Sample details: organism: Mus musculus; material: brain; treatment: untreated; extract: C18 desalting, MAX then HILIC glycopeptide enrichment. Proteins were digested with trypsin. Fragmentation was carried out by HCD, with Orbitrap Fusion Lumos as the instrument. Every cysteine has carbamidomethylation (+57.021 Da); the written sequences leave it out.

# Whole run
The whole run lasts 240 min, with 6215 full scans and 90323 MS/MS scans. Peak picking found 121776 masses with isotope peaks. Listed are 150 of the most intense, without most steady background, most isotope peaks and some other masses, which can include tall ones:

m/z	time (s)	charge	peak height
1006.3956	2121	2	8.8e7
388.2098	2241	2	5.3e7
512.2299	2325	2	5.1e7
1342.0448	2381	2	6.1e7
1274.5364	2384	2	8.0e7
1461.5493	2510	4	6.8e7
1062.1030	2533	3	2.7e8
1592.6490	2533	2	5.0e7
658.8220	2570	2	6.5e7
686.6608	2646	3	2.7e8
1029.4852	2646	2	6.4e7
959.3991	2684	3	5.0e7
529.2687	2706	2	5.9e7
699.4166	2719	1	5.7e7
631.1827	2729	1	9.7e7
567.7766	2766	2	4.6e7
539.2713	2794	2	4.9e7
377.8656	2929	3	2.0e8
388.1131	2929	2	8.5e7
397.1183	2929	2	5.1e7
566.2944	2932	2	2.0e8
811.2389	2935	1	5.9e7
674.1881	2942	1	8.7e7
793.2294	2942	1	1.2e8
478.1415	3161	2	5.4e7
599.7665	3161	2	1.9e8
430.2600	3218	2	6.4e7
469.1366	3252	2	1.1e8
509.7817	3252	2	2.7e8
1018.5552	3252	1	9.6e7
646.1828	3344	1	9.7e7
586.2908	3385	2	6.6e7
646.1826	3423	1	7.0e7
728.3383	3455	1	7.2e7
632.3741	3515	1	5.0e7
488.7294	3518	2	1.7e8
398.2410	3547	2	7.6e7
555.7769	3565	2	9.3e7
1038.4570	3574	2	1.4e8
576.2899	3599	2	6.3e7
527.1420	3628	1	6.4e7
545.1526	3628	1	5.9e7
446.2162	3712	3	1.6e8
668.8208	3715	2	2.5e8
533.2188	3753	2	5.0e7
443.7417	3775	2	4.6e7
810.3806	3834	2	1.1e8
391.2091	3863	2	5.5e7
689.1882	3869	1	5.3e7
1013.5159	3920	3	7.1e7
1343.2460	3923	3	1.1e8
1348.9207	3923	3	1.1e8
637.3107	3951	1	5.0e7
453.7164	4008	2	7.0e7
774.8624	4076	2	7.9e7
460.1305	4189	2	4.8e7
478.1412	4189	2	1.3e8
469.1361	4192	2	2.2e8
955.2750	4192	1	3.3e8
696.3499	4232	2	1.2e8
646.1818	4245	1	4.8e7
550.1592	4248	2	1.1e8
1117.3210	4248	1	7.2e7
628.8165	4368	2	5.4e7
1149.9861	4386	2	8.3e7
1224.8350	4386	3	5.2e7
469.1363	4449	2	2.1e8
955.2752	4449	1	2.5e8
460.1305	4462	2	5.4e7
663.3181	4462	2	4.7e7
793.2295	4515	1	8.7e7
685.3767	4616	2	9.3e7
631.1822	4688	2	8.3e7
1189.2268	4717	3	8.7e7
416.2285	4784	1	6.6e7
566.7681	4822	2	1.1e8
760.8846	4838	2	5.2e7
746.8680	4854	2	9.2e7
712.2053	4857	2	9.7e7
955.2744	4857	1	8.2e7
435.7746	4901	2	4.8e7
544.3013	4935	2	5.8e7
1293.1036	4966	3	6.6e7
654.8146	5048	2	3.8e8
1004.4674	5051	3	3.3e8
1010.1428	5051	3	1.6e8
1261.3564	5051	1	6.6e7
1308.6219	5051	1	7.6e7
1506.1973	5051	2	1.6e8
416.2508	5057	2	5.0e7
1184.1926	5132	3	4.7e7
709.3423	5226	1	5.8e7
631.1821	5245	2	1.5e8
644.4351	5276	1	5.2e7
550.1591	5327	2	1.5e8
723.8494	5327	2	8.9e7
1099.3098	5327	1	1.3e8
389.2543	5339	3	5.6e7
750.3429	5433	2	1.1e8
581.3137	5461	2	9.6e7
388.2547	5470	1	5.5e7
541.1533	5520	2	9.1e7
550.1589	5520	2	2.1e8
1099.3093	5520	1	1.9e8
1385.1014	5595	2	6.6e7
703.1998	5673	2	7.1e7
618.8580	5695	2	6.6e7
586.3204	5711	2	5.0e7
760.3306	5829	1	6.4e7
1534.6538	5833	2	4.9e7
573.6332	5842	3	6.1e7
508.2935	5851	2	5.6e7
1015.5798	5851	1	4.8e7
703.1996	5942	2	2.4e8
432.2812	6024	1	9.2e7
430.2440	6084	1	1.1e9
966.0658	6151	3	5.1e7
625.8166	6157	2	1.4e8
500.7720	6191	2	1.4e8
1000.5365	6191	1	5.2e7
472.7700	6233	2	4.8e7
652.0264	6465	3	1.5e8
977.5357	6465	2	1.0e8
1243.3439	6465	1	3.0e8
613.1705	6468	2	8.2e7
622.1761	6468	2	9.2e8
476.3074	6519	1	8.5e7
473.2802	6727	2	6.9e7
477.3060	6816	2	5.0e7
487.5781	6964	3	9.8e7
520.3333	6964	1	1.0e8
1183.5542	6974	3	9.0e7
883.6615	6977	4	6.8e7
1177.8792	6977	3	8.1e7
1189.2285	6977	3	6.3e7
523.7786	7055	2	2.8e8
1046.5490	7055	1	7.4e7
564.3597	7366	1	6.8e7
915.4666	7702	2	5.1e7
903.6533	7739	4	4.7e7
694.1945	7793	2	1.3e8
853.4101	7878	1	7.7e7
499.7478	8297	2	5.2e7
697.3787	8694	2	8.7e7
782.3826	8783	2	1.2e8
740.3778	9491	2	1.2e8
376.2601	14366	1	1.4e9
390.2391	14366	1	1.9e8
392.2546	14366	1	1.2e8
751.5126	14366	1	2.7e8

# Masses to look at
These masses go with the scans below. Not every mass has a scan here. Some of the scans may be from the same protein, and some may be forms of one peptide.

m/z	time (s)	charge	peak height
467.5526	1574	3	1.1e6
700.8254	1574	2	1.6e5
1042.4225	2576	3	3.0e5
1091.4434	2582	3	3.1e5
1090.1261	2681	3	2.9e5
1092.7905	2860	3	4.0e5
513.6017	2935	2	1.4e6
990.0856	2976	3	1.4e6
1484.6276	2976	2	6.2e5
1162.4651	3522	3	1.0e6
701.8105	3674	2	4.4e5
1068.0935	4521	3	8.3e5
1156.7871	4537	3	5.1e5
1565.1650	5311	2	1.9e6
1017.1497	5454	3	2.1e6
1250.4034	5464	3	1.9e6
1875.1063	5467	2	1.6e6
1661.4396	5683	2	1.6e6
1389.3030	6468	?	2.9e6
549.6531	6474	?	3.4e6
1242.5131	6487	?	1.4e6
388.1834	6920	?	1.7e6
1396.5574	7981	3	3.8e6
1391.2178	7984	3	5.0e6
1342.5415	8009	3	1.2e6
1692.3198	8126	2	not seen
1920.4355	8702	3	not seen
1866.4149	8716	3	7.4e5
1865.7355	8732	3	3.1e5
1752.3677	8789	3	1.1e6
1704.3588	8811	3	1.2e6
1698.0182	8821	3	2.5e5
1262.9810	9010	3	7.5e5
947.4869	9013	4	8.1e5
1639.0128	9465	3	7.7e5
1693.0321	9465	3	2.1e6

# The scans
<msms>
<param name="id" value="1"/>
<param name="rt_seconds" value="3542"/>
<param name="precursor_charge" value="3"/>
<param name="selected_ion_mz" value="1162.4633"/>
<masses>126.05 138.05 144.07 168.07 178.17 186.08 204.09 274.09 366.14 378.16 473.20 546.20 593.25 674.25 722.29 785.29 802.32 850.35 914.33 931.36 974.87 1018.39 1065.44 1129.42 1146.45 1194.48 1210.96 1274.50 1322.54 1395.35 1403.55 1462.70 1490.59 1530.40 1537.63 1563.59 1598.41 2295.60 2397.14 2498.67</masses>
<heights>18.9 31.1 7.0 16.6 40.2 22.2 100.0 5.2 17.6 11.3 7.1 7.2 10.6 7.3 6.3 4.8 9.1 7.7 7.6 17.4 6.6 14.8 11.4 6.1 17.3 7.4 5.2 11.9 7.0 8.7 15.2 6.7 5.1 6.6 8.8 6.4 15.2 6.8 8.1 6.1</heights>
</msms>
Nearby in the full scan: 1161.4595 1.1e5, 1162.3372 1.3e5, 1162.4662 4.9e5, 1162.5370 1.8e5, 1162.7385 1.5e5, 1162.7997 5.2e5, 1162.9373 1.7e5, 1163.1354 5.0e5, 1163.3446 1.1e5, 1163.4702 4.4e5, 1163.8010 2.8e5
Identified fragments: {"378.16": "y4", "473.20": "int(QQES)", "546.20": "b4", "593.25": "y6", "674.25": "b5", "722.29": "y7", "785.29": "b6-NH3", "802.32": "b6", "850.35": "y8", "914.33": "b7-NH3", "931.36": "b7", "1018.39": "b8", "1065.44": "y10", "1129.42": "b9-NH3", "1146.45": "b9", "1194.48": "y11", "1274.50": "b10", "1322.54": "y12", "1403.55": "b11", "1537.63": "y14", "1563.59": "b12"}
Interpretation: QQECQQESQQECQQESQQESQQESQQGSS, probability 99%

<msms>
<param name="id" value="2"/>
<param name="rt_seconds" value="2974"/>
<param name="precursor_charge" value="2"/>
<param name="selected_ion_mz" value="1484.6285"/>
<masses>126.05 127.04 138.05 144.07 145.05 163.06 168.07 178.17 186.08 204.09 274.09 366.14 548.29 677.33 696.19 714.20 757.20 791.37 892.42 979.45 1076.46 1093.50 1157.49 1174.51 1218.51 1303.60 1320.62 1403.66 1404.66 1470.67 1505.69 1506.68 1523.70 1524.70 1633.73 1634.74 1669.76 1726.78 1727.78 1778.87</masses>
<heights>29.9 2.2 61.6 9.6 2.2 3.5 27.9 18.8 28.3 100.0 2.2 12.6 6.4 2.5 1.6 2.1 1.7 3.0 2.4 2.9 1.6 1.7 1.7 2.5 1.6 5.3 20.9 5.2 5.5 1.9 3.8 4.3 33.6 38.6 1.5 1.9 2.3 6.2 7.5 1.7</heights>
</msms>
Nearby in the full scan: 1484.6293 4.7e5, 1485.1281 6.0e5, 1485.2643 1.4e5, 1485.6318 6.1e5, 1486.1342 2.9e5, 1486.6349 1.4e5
Identified fragments: {"138.05": "ox HexNAc fragment", "144.07": "ox HexNAc fragment", "168.07": "ox HexNAc-2H2O", "186.08": "ox HexNAc-H2O", "204.09": "ox HexNAc", "366.14": "ox HexHexNAc", "548.29": "y5", "677.33": "y6", "791.37": "y7", "892.42": "y8", "979.45": "y9", "1076.46": "y10-NH3", "1093.50": "y10", "1157.49": "b11-NH3", "1174.51": "b11", "1320.62": "Y0", "1523.70": "Y1", "1524.70": "Y1 M+1", "1669.76": "Y1+Fuc", "1726.78": "Y2", "1727.78": "Y2 M+1"}
Interpretation: INNSTNEGMNVK plus an N-glycan of composition HexNAc5Hex3Fuc1 (+1647.613 Da), site not determined, probability 90%

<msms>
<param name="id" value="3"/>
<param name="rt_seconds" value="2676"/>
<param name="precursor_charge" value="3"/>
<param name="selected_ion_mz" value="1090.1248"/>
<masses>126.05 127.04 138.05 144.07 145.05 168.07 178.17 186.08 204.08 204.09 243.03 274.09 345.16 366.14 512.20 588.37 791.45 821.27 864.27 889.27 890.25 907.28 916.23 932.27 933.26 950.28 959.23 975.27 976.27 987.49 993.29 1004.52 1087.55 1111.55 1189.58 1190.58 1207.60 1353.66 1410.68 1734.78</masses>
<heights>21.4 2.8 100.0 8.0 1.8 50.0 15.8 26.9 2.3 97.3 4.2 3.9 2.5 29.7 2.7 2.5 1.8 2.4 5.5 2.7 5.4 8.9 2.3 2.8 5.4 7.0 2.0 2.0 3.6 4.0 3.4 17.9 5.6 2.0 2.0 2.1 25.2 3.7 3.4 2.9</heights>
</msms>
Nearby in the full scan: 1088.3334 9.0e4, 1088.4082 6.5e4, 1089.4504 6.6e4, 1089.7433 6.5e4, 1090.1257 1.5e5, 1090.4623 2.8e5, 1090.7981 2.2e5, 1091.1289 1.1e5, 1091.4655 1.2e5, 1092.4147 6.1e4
Identified fragments: nothing assigned
Interpretation: not identified

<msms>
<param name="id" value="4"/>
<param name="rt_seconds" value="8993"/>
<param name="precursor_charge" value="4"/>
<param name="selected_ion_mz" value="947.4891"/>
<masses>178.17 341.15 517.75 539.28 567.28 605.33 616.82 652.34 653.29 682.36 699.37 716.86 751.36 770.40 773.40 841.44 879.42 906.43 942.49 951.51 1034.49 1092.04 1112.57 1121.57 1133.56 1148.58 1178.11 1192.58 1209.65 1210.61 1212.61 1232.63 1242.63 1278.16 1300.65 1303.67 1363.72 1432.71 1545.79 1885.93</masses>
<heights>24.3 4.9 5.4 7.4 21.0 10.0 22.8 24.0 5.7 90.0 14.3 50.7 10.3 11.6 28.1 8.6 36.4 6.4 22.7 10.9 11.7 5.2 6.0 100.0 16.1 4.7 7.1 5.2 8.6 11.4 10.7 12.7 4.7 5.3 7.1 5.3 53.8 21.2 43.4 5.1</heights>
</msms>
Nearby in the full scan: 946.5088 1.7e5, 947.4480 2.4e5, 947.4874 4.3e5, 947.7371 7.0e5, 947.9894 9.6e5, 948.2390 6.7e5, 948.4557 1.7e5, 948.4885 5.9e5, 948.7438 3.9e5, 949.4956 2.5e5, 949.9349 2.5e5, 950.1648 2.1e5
Identified fragments: {"341.15": "int(PDQ)", "517.75": "b10++", "539.28": "int(PEALQ)", "567.28": "b11++", "605.33": "y13++", "616.82": "b12++", "652.34": "b13++", "653.29": "b6", "682.36": "y15++", "699.37": "y7", "716.86": "b14++", "770.40": "y8", "773.40": "b15++", "841.44": "y9", "906.43": "b9", "942.49": "y10", "951.51": "y20++", "1034.49": "b10", "1092.04": "b21++", "1112.57": "y23-H2O++", "1121.57": "y23++", "1133.56": "b11", "1148.58": "b22++", "1178.11": "y24++", "1209.65": "y13", "1212.61": "b23++", "1232.63": "b12", "1242.63": "y25++", "1278.16": "y26++", "1303.67": "b13", "1363.72": "y15", "1432.71": "b14", "1545.79": "b15", "1885.93": "b18"}
Interpretation: HSEEGLGPVQVVAEIPDQPEALQPGPGITAAPVDSGPK, probability 90%

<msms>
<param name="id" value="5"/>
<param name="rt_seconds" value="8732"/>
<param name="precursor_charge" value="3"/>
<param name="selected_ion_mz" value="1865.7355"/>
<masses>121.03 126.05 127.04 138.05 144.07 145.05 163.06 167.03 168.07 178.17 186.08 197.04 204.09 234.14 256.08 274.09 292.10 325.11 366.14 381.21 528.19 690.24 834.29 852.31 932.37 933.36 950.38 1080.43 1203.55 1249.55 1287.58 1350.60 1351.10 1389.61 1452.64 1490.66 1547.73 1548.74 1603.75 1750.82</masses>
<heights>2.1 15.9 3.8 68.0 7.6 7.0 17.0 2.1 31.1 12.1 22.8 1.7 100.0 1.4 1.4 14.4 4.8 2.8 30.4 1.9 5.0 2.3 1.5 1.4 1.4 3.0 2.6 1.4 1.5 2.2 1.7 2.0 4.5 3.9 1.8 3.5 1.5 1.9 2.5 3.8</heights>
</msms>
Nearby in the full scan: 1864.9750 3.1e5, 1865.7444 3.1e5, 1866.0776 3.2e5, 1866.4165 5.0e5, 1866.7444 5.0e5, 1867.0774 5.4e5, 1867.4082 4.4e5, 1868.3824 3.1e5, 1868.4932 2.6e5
Identified fragments: nothing assigned
Interpretation: not identified

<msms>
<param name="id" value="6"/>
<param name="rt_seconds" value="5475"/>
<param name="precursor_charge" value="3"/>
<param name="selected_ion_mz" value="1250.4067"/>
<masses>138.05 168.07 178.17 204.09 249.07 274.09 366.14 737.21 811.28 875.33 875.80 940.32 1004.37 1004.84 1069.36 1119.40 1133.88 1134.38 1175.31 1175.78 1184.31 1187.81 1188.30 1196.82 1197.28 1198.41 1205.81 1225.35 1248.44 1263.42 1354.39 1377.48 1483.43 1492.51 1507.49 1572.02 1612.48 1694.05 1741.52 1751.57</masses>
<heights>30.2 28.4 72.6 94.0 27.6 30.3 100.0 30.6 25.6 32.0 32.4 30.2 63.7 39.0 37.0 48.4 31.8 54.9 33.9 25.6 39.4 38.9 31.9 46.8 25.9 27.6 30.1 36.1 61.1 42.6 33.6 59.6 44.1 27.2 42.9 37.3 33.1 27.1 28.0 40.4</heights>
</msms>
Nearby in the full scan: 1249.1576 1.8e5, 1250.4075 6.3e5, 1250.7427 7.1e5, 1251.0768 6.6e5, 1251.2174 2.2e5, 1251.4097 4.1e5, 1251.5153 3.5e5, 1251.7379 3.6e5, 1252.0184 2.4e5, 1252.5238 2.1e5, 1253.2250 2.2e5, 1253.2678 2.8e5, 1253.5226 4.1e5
Identified fragments: {"249.07": "y2", "737.21": "y6", "811.28": "b13++", "875.33": "b7", "875.80": "b14++", "940.32": "b15++", "1004.37": "b8", "1004.84": "b16++", "1069.36": "b17++", "1119.40": "b9", "1133.88": "b18++", "1134.38": "b18++ M+1", "1198.41": "b19++", "1225.35": "y10", "1248.44": "b10", "1354.39": "y11", "1377.48": "b11", "1483.43": "y12", "1492.51": "b12", "1612.48": "y13", "1741.52": "y14"}
Interpretation: KEEEDDEEDEEDEEEEEEEEDEDEEEDDDD, probability 99%

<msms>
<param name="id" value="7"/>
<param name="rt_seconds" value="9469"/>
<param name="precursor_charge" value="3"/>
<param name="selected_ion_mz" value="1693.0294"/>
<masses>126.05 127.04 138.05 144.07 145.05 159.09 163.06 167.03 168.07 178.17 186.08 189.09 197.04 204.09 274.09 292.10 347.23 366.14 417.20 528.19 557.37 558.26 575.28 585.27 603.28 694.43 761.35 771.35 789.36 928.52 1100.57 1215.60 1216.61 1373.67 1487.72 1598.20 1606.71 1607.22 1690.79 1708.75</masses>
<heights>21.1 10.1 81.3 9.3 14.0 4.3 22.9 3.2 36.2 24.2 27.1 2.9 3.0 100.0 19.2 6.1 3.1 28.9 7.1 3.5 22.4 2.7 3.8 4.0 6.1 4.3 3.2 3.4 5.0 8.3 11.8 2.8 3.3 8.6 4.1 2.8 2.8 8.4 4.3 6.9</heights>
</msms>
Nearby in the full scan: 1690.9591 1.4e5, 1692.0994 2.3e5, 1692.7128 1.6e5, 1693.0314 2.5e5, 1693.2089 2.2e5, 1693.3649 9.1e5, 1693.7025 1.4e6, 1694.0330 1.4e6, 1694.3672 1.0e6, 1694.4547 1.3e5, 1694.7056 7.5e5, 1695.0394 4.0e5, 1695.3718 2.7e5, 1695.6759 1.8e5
Identified fragments: nothing assigned
Interpretation: unassigned

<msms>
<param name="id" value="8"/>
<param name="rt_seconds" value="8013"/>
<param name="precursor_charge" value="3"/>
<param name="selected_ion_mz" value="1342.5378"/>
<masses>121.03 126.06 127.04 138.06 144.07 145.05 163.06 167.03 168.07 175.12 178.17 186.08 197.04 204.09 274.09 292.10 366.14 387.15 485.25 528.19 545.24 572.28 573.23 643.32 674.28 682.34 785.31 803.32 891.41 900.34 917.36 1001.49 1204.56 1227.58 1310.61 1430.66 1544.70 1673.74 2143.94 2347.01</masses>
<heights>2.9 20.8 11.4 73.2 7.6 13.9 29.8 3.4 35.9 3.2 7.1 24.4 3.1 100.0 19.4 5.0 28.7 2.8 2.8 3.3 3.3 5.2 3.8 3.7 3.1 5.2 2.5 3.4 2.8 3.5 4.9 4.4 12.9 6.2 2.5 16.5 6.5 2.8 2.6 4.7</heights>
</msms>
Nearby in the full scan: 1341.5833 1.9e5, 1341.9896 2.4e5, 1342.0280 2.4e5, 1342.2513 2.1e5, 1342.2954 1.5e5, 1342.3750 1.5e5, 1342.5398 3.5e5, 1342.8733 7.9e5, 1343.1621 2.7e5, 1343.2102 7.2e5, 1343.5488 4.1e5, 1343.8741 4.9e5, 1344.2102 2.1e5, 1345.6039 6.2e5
Identified fragments: {"138.06": "ox HexNAc fragment", "144.07": "ox HexNAc fragment", "168.07": "ox HexNAc-2H2O", "175.12": "y1", "186.08": "ox HexNAc-H2O", "204.09": "ox HexNAc", "274.09": "ox NeuAc-H2O", "292.10": "ox NeuAc", "366.14": "ox HexHexNAc", "387.15": "b4", "485.25": "y3", "528.19": "ox Hex2HexNAc", "545.24": "a5", "572.28": "y4", "573.23": "b5", "643.32": "y5", "674.28": "b6", "785.31": "b7-H2O", "803.32": "b7", "900.34": "b8-NH3", "917.36": "b8", "1001.49": "y8", "1227.58": "y10", "2143.94": "Y0", "2347.01": "Y1"}
Interpretation: AAEDWTENPEPFNASFYR with an N-glycan of about 1882 Da, composition not settled, probability 90%

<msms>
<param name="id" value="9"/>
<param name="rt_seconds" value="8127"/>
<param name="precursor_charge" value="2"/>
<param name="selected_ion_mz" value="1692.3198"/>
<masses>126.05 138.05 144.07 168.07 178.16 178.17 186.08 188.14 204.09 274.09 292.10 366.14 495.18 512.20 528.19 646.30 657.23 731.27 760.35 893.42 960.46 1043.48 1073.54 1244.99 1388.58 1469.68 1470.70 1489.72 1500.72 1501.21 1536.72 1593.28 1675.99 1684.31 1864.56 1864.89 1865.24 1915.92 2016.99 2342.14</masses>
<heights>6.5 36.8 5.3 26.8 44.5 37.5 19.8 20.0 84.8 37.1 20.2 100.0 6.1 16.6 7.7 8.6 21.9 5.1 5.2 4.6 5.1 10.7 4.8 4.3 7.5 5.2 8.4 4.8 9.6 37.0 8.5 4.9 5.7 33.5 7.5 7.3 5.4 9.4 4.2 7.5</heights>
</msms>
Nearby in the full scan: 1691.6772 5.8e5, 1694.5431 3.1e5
Identified fragments: {"646.30": "y6", "760.35": "y7", "960.46": "y9", "1043.48": "b10", "1073.54": "y10", "1469.68": "b14", "1470.70": "y14-H2O"}
Interpretation: AELAPETTETPVETPETVQATDLSLNPEEGSK, probability 60% / another sequence or form, probability 40%

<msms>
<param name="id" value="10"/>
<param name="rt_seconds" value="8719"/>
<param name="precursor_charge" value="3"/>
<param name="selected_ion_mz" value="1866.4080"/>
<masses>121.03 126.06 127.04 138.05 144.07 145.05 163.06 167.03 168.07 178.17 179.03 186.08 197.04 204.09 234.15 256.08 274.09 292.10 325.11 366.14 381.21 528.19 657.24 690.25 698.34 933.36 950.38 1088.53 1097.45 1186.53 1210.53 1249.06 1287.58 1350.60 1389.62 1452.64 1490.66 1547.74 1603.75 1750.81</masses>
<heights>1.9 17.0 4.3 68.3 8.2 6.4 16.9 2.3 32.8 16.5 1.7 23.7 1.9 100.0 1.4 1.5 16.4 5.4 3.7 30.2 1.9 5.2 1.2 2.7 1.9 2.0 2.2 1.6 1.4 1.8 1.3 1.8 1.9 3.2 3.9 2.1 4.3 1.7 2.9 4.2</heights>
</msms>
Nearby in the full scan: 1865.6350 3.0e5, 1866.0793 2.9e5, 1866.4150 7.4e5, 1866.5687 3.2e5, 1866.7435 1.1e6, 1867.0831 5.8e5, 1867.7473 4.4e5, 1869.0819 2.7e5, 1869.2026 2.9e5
Identified fragments: nothing assigned
Interpretation: no confident match

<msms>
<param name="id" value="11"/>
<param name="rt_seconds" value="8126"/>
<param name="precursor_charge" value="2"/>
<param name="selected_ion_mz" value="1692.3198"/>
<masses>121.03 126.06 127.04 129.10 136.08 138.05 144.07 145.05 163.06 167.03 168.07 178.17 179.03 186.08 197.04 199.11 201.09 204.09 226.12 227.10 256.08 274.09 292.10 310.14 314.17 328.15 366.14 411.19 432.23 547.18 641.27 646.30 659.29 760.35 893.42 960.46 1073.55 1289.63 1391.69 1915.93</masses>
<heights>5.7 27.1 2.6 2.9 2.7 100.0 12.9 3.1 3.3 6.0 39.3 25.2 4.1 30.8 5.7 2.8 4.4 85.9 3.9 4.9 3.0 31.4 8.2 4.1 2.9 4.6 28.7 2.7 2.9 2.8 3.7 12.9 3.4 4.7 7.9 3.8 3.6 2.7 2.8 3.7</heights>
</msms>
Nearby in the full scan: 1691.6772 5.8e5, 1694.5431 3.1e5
Identified fragments: {"129.10": "y1-H2O", "201.09": "b2", "314.17": "b3", "646.30": "y6", "760.35": "y7", "960.46": "y9", "1073.55": "y10"}
Interpretation: AELAPETTETPVETPETVQATDLSLNPEEGSK, probability 60% / another sequence or form, probability 40%

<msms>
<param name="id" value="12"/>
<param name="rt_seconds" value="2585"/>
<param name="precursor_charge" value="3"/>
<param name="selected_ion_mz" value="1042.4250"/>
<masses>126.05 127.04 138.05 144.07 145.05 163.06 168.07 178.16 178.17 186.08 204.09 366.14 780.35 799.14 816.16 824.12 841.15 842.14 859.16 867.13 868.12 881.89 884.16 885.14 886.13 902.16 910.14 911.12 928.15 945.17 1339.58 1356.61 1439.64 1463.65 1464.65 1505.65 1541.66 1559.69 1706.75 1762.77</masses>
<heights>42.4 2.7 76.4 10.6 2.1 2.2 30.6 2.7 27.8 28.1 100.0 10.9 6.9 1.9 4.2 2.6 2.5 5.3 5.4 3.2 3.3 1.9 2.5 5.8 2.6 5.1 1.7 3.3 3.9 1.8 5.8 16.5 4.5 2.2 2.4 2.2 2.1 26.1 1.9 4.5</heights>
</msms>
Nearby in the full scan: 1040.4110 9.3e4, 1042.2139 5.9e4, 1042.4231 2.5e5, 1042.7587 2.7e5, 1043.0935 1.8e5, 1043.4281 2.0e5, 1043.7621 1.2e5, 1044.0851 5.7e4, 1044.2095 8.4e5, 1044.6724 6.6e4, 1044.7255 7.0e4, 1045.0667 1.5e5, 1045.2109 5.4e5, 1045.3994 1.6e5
Identified fragments: nothing assigned
Interpretation: unidentified

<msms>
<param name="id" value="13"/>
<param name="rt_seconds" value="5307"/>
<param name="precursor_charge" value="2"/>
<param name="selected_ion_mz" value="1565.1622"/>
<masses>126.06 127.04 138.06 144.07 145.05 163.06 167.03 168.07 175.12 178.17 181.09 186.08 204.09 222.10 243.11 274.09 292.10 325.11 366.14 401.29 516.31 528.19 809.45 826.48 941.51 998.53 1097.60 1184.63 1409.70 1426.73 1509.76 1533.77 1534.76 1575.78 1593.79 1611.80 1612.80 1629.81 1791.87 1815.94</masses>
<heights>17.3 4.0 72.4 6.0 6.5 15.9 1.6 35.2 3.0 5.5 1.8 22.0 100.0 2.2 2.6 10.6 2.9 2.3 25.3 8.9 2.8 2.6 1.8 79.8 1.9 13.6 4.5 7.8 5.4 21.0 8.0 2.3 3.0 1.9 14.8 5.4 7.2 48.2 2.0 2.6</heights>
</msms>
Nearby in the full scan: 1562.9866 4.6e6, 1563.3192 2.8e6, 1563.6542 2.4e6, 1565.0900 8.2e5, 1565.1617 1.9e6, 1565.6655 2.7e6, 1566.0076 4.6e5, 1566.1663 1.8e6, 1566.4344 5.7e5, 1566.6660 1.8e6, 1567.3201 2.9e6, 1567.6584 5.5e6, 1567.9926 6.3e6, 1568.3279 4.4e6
Identified fragments: {"138.06": "ox HexNAc fragment", "144.07": "ox HexNAc fragment", "168.07": "ox HexNAc-2H2O", "175.12": "y1", "186.08": "ox HexNAc-H2O", "204.09": "ox HexNAc", "243.11": "b2", "366.14": "ox HexHexNAc", "401.29": "y3", "516.31": "y4", "528.19": "ox Hex2HexNAc", "809.45": "y7-NH3", "826.48": "y7", "941.51": "y8", "998.53": "y9", "1097.60": "y10", "1184.63": "y11", "1426.73": "Y0", "1629.81": "Y1"}
Interpretation: NQSVGDPNVDLIR carrying about 1703 Da of N-glycan of unsettled composition, probability 90%

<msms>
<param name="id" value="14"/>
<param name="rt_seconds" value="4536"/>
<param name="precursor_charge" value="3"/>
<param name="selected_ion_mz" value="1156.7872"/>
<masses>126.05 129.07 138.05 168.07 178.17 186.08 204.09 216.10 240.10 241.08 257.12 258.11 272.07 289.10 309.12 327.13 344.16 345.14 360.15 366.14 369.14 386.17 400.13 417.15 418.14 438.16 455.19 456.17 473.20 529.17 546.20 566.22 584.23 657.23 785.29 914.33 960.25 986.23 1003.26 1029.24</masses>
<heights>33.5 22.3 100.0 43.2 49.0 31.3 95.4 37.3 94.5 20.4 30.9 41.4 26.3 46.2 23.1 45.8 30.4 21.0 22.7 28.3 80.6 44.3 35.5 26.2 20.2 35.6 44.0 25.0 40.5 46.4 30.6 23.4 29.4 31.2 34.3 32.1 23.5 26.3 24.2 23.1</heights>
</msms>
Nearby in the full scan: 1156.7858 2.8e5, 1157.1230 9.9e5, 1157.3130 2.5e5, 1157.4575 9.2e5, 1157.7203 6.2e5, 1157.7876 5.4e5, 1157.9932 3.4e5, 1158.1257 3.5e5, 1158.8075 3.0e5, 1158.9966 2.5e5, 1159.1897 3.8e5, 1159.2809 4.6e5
Compared with scan 1, this peptide measures about 17.03 Da lighter. Shifted by that mass: scan 1's b4 to 529.17, b5 to 657.23, b6 to 785.29, b7 to 914.33.
Identified fragments: {"240.10": "b2", "327.13": "int(QES-H2O)", "344.16": "int(SQQ)", "345.14": "int(QES)", "360.15": "y4-H2O", "369.14": "b3", "386.17": "int(QQE)", "400.13": "int(QEC-H2O)", "417.15": "int(CQQ)", "418.14": "int(QEC)", "473.20": "int(QQES)", "529.17": "b4", "546.20": "int(QECQ)", "657.23": "b5", "785.29": "b6", "914.33": "b7"}
Interpretation: (-17.03)-QQECQQESQQECQQESQQESQQESQQGSS, probability 60% / another sequence or form, probability 40%

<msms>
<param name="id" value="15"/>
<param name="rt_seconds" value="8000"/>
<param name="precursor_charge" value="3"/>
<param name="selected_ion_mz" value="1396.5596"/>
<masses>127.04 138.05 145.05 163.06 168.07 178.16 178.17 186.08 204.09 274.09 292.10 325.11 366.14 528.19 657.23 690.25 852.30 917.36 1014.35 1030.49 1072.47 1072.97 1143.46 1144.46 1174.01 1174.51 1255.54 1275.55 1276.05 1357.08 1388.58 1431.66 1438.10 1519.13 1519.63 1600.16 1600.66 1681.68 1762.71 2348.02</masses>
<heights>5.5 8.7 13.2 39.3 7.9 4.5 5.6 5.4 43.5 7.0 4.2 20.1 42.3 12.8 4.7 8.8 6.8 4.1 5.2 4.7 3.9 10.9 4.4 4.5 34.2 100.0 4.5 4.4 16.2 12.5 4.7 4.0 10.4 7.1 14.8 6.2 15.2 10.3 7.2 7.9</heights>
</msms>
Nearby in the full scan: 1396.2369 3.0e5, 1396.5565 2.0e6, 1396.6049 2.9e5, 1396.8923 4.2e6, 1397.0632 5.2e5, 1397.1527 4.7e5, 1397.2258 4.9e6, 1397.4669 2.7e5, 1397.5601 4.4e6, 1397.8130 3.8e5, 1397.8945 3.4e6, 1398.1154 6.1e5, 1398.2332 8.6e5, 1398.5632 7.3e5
Identified fragments: nothing assigned
Interpretation: no confident match

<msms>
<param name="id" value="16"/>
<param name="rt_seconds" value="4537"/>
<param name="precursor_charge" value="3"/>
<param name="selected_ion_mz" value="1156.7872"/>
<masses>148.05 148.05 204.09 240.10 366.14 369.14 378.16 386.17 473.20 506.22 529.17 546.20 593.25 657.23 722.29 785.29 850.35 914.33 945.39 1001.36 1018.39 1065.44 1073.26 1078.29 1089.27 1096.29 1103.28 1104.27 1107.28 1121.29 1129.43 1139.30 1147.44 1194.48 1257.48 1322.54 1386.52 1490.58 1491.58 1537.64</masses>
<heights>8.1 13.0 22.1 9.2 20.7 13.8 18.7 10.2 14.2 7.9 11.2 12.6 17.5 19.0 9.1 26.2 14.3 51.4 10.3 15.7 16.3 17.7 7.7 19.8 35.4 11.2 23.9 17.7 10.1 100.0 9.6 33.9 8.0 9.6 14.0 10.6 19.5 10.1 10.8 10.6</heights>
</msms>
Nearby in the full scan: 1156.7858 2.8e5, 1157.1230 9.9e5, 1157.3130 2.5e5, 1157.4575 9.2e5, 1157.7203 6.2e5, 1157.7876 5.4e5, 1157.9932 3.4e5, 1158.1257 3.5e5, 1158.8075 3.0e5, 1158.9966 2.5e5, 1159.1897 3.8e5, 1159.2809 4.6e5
Compared with scan 1, this peptide measures about 17.03 Da lighter. Shared peaks include scan 1's y4, y6, y7, y8, y10, y11, y12 and y14. Moved by the same mass: that scan's b4 to 529.17, b5 to 657.23, b6 to 785.29, b7 to 914.33, b8 to 1001.36.
Identified fragments: {"240.10": "b2", "369.14": "b3", "378.16": "y4", "386.17": "int(QQE)", "473.20": "int(QQES)", "506.22": "y5", "529.17": "b4", "546.20": "int(QECQ)", "593.25": "y6", "657.23": "b5", "722.29": "y7", "785.29": "b6", "850.35": "y8", "914.33": "b7", "1001.36": "b8", "1065.44": "y10", "1129.43": "b9", "1194.48": "y11", "1257.48": "b10", "1322.54": "y12", "1386.52": "b11", "1537.64": "y14"}
Interpretation: (-17.03)-QQECQQESQQECQQESQQESQQESQQGSS, probability 99%

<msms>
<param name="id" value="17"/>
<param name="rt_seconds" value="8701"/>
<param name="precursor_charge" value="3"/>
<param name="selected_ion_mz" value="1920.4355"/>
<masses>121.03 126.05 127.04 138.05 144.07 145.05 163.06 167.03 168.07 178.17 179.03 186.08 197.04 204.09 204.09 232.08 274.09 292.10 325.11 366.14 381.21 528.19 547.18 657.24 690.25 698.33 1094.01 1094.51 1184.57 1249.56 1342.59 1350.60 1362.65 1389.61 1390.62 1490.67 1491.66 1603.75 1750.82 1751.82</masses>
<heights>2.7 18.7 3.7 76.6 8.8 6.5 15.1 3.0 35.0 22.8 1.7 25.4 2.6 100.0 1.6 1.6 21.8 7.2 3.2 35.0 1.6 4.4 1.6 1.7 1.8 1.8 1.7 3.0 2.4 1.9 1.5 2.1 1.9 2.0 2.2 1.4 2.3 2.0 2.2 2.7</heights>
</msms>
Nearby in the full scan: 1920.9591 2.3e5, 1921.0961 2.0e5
Identified fragments: nothing assigned
Interpretation: unknown

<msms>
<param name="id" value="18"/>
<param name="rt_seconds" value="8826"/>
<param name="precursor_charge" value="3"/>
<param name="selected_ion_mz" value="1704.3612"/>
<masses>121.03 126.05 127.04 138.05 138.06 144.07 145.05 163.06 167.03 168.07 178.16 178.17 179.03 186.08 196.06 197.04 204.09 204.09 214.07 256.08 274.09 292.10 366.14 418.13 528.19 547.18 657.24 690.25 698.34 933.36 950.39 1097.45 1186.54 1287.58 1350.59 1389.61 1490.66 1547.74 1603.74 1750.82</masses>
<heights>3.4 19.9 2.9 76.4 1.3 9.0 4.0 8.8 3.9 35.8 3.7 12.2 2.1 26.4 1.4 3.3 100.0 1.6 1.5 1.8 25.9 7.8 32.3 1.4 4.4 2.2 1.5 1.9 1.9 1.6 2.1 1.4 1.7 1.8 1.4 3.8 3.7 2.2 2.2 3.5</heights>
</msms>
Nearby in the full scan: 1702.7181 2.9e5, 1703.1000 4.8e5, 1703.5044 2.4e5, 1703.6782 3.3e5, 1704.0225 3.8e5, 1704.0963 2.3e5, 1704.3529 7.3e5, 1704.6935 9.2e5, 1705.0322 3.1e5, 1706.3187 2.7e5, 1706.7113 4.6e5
Identified fragments: nothing assigned
Interpretation: no reliable match

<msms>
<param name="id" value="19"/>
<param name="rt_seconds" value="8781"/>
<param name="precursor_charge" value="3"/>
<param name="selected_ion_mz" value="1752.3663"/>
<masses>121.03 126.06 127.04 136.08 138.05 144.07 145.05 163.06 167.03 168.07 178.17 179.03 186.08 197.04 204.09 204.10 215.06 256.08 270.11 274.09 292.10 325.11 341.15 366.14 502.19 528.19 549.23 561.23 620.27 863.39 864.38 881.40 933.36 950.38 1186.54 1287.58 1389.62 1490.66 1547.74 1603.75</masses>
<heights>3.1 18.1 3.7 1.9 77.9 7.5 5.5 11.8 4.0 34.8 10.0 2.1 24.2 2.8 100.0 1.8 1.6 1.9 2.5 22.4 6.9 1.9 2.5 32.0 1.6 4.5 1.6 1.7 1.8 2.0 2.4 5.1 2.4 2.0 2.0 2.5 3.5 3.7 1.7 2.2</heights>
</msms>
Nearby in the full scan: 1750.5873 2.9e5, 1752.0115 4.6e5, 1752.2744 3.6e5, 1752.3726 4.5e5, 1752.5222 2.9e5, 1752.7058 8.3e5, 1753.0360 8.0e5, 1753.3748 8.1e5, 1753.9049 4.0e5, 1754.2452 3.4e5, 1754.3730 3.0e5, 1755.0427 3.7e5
Identified fragments: nothing assigned
Interpretation: none found

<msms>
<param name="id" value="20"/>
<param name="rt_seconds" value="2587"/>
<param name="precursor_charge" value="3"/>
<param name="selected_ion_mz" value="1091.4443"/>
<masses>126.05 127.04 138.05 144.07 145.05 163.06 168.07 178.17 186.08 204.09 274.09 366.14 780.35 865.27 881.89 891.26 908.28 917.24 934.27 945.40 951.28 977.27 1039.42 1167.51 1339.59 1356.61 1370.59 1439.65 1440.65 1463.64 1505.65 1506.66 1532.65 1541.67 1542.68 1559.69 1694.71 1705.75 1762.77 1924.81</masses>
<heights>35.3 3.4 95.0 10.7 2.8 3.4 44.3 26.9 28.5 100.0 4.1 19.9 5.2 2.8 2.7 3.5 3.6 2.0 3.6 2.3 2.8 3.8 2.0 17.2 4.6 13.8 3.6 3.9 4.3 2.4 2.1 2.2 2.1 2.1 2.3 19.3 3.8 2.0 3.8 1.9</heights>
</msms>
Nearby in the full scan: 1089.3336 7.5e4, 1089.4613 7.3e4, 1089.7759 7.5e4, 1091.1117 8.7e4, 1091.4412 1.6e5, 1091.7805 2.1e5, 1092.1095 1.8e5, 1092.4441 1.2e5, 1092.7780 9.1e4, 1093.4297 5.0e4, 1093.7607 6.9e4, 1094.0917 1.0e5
Identified fragments: nothing assigned
Interpretation: none found

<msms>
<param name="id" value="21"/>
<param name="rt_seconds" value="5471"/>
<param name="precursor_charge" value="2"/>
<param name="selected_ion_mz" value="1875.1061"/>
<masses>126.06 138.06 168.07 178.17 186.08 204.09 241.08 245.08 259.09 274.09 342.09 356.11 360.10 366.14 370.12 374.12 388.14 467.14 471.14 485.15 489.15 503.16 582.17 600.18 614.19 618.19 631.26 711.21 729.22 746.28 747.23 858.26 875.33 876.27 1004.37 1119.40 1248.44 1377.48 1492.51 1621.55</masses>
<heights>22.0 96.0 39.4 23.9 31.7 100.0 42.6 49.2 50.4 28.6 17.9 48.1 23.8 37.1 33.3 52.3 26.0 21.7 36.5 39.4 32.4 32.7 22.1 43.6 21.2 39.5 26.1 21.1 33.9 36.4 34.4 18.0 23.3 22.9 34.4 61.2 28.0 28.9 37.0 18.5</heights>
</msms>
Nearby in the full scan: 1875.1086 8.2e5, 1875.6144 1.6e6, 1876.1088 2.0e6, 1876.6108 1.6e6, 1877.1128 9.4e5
The same neutral mass as scan 6, at another charge and at about the same time. Shared peaks include that scan's b7, b8, b9, b10, b11 and b12.
Identified fragments: {"342.09": "int(EDD-H2O)", "356.11": "int(EED-H2O)", "360.10": "int(EDD)", "370.12": "int(EEE-H2O)", "374.12": "int(EED)", "388.14": "int(EEE)", "489.15": "int(EEDD)", "503.16": "int(EEED)", "631.26": "b5", "746.28": "b6", "875.33": "b7", "1004.37": "b8", "1119.40": "b9", "1248.44": "b10", "1377.48": "b11", "1492.51": "b12", "1621.55": "b13"}
Interpretation: KEEEDDEEDEEDEEEEEEEEDEDEEEDDDD, probability 90%

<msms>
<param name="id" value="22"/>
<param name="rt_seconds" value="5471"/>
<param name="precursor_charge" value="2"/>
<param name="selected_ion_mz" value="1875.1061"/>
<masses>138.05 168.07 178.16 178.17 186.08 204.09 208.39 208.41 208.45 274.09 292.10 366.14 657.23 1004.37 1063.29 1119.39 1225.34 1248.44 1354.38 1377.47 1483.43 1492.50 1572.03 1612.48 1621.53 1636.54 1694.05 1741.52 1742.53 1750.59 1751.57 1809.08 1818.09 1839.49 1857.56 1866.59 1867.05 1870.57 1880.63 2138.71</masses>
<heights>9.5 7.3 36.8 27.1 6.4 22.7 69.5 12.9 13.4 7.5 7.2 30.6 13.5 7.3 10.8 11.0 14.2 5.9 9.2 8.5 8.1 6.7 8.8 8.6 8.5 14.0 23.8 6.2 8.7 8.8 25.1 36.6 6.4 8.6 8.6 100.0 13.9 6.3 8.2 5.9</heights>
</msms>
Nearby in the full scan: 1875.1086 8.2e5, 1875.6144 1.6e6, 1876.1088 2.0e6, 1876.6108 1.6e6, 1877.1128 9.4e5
Same precursor as scan 21 and at about the same time. The peaks in common include scan 21's b8, b9, b10, b11, b12 and b13.
Identified fragments: {"1004.37": "b8", "1119.39": "b9", "1225.34": "y10", "1248.44": "b10", "1354.38": "y11", "1377.47": "b11", "1483.43": "y12", "1492.50": "b12", "1612.48": "y13", "1621.53": "b13", "1741.52": "y14", "1742.53": "b28-NH3++", "1750.59": "b14", "1866.59": "precursor-NH3++", "1870.57": "y15"}
Interpretation: KEEEDDEEDEEDEEEEEEEEDEDEEEDDDD, probability 90%

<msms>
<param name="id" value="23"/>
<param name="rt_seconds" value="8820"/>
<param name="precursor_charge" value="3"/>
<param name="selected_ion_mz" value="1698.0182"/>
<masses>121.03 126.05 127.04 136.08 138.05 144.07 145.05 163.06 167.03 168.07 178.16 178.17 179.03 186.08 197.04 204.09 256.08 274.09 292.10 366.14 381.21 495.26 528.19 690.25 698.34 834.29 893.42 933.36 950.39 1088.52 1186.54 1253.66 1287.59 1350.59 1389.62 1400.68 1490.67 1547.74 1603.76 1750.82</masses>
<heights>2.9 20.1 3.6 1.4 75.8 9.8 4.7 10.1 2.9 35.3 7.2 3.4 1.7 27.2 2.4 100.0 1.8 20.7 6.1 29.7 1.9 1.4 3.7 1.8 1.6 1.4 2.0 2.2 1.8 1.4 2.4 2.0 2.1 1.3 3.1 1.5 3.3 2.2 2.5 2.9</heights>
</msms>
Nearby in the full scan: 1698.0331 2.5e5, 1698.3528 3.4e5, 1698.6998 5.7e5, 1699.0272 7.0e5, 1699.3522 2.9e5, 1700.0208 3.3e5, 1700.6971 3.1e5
Identified fragments: nothing assigned
Interpretation: not identified

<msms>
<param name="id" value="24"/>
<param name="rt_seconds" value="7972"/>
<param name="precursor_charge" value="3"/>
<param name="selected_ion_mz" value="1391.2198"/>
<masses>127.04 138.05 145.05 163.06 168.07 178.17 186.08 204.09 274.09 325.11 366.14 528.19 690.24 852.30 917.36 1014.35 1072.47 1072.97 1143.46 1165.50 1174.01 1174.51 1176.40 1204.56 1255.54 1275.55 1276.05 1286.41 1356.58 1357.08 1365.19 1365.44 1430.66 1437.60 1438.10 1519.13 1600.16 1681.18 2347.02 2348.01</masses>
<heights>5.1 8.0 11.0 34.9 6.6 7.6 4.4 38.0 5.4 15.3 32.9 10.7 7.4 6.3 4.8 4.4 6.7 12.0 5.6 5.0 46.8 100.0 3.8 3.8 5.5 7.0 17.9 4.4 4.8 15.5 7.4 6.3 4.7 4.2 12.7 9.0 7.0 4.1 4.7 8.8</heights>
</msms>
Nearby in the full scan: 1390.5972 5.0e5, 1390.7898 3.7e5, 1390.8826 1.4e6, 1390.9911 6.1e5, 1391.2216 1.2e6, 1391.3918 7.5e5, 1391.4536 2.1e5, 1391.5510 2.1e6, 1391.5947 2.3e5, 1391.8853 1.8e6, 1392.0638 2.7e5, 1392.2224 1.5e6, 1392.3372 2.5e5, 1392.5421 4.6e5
Identified fragments: nothing assigned
Interpretation: none found

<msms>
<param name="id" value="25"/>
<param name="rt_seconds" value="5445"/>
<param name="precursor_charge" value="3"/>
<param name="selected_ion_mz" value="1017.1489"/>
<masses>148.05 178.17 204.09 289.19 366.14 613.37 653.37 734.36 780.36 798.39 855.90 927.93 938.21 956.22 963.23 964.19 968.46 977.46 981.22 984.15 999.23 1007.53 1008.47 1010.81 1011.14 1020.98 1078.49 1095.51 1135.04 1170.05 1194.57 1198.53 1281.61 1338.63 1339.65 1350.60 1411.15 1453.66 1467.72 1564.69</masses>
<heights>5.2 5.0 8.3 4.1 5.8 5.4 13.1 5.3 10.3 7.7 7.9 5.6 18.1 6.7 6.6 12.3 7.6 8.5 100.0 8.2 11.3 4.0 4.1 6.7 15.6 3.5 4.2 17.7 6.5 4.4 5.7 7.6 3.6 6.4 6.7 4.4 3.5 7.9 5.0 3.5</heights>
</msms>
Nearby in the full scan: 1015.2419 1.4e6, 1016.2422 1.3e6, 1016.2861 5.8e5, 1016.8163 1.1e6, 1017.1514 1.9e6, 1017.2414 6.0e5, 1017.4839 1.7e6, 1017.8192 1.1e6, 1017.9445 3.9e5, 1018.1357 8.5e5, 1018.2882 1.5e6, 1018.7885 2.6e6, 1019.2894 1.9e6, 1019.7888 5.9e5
Identified fragments: {"968.46": "b18-H2O++", "977.46": "b18++", "1008.47": "y8", "1010.81": "precursor-H2O+++", "1011.14": "precursor-NH3+++", "1020.98": "b19++", "1078.49": "b11-H2O", "1095.51": "y9"}
Interpretation: SESEIEPGLGPRGMDLVWSAWCGKCVK isolated at M+1, probability 60% / another sequence or form, probability 40%

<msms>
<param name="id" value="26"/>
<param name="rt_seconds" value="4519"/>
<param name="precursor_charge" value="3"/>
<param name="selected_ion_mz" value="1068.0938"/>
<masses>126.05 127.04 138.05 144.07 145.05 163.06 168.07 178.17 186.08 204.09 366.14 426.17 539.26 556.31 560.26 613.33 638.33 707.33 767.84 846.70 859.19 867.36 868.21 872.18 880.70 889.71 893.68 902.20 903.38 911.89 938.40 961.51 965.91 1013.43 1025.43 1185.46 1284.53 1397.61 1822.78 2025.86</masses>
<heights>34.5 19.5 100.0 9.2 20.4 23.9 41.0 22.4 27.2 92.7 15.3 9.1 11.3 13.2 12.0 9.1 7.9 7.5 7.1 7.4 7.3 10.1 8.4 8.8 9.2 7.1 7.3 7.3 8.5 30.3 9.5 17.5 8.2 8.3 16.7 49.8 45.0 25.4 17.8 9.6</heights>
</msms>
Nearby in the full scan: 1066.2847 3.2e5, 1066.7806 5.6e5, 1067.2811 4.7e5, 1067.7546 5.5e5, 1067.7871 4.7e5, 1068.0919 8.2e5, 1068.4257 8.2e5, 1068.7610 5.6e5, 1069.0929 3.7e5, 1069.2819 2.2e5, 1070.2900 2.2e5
Identified fragments: {"138.05": "ox HexNAc fragment", "144.07": "ox HexNAc fragment", "168.07": "ox HexNAc-2H2O", "186.08": "ox HexNAc-H2O", "204.09": "ox HexNAc", "366.14": "ox HexHexNAc", "426.17": "b4", "539.26": "b5", "560.26": "y5", "638.33": "b6", "707.33": "y6", "767.84": "y13++", "867.36": "y7", "911.89": "Y0++", "938.40": "y8", "1013.43": "Y1++", "1025.43": "y9", "1185.46": "y10", "1284.53": "y11", "1397.61": "y12", "1822.78": "Y0", "2025.86": "Y1"}
Interpretation: N(+1378.48)SSHLVCSACFGPCAR isolated at M+1, probability 90%

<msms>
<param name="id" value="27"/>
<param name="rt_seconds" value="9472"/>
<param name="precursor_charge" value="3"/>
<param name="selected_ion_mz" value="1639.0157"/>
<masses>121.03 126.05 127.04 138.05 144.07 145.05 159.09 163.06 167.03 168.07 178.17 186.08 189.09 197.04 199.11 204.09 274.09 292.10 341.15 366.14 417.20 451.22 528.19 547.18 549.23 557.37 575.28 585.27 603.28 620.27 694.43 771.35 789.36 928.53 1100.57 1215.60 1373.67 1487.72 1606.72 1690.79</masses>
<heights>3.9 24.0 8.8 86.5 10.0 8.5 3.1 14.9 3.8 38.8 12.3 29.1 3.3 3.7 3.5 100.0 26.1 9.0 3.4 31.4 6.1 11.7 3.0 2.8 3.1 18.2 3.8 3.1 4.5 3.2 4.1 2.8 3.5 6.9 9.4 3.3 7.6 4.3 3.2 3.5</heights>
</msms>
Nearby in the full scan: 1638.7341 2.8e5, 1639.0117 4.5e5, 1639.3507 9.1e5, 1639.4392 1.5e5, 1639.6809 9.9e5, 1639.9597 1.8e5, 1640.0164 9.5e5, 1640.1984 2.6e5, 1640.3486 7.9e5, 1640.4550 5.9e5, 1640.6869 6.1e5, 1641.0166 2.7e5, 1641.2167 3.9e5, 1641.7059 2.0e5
Identified fragments: nothing assigned
Interpretation: no reliable match

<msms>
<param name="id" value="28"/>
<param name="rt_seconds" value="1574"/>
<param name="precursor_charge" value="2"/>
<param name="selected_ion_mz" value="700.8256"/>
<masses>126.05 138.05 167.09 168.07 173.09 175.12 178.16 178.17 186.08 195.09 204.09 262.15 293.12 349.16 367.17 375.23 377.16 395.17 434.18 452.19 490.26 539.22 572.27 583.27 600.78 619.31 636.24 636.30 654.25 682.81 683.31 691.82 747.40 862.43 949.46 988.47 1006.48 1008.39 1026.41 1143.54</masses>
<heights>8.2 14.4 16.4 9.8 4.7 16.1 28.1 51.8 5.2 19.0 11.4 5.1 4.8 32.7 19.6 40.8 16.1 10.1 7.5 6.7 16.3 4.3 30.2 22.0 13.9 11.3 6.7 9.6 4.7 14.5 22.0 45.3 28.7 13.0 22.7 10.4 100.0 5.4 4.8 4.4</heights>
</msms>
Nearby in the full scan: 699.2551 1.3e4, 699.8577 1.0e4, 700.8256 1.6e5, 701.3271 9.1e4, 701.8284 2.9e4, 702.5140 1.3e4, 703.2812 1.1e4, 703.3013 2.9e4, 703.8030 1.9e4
Identified fragments: {"167.09": "int(GH-CO)", "173.09": "a2", "175.12": "y1", "195.09": "int(GH)", "262.15": "y2", "367.17": "a4", "375.23": "y3", "377.16": "b4-H2O", "395.17": "b4", "434.18": "b5-H2O", "452.19": "b5", "490.26": "y4", "539.22": "b6", "572.27": "y10++", "600.78": "y11++", "619.31": "y5", "636.24": "b7-H2O", "636.30": "y12++", "654.25": "b7", "691.82": "precursor-H2O++", "747.40": "y6", "862.43": "y7", "949.46": "y8", "988.47": "y9-H2O", "1006.48": "y9", "1026.41": "b10", "1143.54": "y10"}
Interpretation: EAGHGSDKEDISR, probability 99%

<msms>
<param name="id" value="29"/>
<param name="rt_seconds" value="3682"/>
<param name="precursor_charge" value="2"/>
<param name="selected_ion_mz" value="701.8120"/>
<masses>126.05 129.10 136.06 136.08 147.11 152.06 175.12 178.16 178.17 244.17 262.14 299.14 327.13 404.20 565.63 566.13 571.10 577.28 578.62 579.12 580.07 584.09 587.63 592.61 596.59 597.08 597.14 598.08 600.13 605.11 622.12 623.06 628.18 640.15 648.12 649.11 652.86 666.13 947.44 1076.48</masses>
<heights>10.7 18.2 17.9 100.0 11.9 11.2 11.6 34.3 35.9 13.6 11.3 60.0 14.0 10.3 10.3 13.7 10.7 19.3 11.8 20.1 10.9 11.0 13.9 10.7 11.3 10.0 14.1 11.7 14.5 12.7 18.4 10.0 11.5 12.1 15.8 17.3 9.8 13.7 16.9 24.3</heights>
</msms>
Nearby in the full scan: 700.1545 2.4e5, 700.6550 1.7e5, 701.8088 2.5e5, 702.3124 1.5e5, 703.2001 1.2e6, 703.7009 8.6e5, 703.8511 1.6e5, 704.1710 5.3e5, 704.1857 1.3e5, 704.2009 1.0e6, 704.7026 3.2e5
Identified fragments: {"129.10": "y1-H2O", "136.08": "imm(Y)", "147.11": "y1", "262.14": "y2", "299.14": "a2", "327.13": "b2", "577.28": "y5", "947.44": "y8", "1076.48": "y9"}
Interpretation: YYENQQSDLDK, probability 99%

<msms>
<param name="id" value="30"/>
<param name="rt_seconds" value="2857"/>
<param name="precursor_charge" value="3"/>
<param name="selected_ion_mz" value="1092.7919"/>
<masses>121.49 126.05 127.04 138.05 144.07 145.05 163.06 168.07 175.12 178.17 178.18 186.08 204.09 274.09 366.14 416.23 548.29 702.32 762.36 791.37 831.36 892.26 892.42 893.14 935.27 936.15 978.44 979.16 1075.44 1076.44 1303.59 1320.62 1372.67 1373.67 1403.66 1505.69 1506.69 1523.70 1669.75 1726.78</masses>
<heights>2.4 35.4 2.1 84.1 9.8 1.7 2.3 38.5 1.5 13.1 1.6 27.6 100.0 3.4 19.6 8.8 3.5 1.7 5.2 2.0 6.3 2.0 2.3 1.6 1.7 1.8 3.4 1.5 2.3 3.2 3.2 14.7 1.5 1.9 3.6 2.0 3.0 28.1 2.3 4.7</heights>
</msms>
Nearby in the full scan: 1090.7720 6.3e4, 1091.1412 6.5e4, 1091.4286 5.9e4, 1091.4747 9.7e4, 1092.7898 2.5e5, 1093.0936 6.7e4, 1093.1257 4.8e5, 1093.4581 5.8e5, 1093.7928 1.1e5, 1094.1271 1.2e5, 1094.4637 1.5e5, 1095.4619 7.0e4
Identified fragments: {"138.05": "ox HexNAc fragment", "144.07": "ox HexNAc fragment", "168.07": "ox HexNAc-2H2O", "186.08": "ox HexNAc-H2O", "204.09": "ox HexNAc", "366.14": "ox HexHexNAc", "548.29": "y5", "762.36": "Y1++", "791.37": "y7", "892.42": "y8", "1075.44": "b10", "1320.62": "Y0", "1523.70": "Y1", "1669.75": "Y1+Fuc", "1726.78": "Y2"}
Interpretation: INNSTNEGMNVK with an N-glycan of about 1956 Da, composition not settled, probability 90%

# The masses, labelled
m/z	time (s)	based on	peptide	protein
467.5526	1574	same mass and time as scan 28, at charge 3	EAGHGSDKEDISR	Atp2b4
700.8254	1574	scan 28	EAGHGSDKEDISR	Atp2b4
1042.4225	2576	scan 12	unassigned	-
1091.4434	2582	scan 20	unassigned	-
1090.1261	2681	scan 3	unassigned	-
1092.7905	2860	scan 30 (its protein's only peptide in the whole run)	INNSTNEGMNVK plus an N-glycan near 1956 Da; its composition is open	Grin2a (rests on one peptide)
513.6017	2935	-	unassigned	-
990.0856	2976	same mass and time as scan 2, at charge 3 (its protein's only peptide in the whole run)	INNSTNEGMNVK, carrying an N-glycan of composition HexNAc5Hex3Fuc1 (+1647.613 Da) at an undetermined site	Grin2a (rests on one peptide)
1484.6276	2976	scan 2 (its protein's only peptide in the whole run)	INNSTNEGMNVK plus an N-glycan of composition HexNAc5Hex3Fuc1 (+1647.613 Da), site not determined	Grin2a (rests on one peptide)
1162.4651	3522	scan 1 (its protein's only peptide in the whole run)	QQECQQESQQECQQESQQESQQESQQGSS	S100a16 (rests on one peptide)
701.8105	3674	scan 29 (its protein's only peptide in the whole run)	YYENQQSDLDK	Me3 (rests on one peptide)
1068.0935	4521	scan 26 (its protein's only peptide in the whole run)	N(+1378.48)SSHLVCSACFGPCAR isolated at M+1	Creld1 (rests on one peptide)
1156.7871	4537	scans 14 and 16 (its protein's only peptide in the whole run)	(-17.03)-QQECQQESQQECQQESQQESQQESQQGSS	S100a16 (rests on one peptide)
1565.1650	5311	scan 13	NQSVGDPNVDLIR carrying about 1703 Da of N-glycan of unsettled composition	Scarb2
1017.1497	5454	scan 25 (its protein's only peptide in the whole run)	SESEIEPGLGPRGMDLVWSAWCGKCVK isolated at M+1 (uncertain)	LAS1L, if the peptide is right (rests on one peptide)
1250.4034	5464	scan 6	KEEEDDEEDEEDEEEEEEEEDEDEEEDDDD	Hmgb1
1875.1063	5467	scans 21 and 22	KEEEDDEEDEEDEEEEEEEEDEDEEEDDDD	Hmgb1
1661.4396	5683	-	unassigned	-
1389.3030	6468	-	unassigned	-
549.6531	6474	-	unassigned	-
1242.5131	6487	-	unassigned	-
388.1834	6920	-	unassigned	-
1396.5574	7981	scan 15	unassigned	-
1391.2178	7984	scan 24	unassigned	-
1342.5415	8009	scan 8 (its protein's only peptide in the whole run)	AAEDWTENPEPFNASFYR plus an N-glycan near 1882 Da; its composition is open	Cacna2d2 (rests on one peptide)
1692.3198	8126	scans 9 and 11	AELAPETTETPVETPETVQATDLSLNPEEGSK (uncertain)	Prrt2, if the peptide is right
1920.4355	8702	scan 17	unassigned	-
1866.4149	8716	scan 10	unassigned	-
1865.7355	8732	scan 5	unassigned	-
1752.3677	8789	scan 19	unassigned	-
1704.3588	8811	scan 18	unassigned	-
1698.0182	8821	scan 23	unassigned	-
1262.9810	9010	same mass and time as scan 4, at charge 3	HSEEGLGPVQVVAEIPDQPEALQPGPGITAAPVDSGPK	Prrt2
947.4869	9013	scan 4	HSEEGLGPVQVVAEIPDQPEALQPGPGITAAPVDSGPK	Prrt2
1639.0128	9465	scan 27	unassigned	-
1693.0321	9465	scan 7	unassigned	-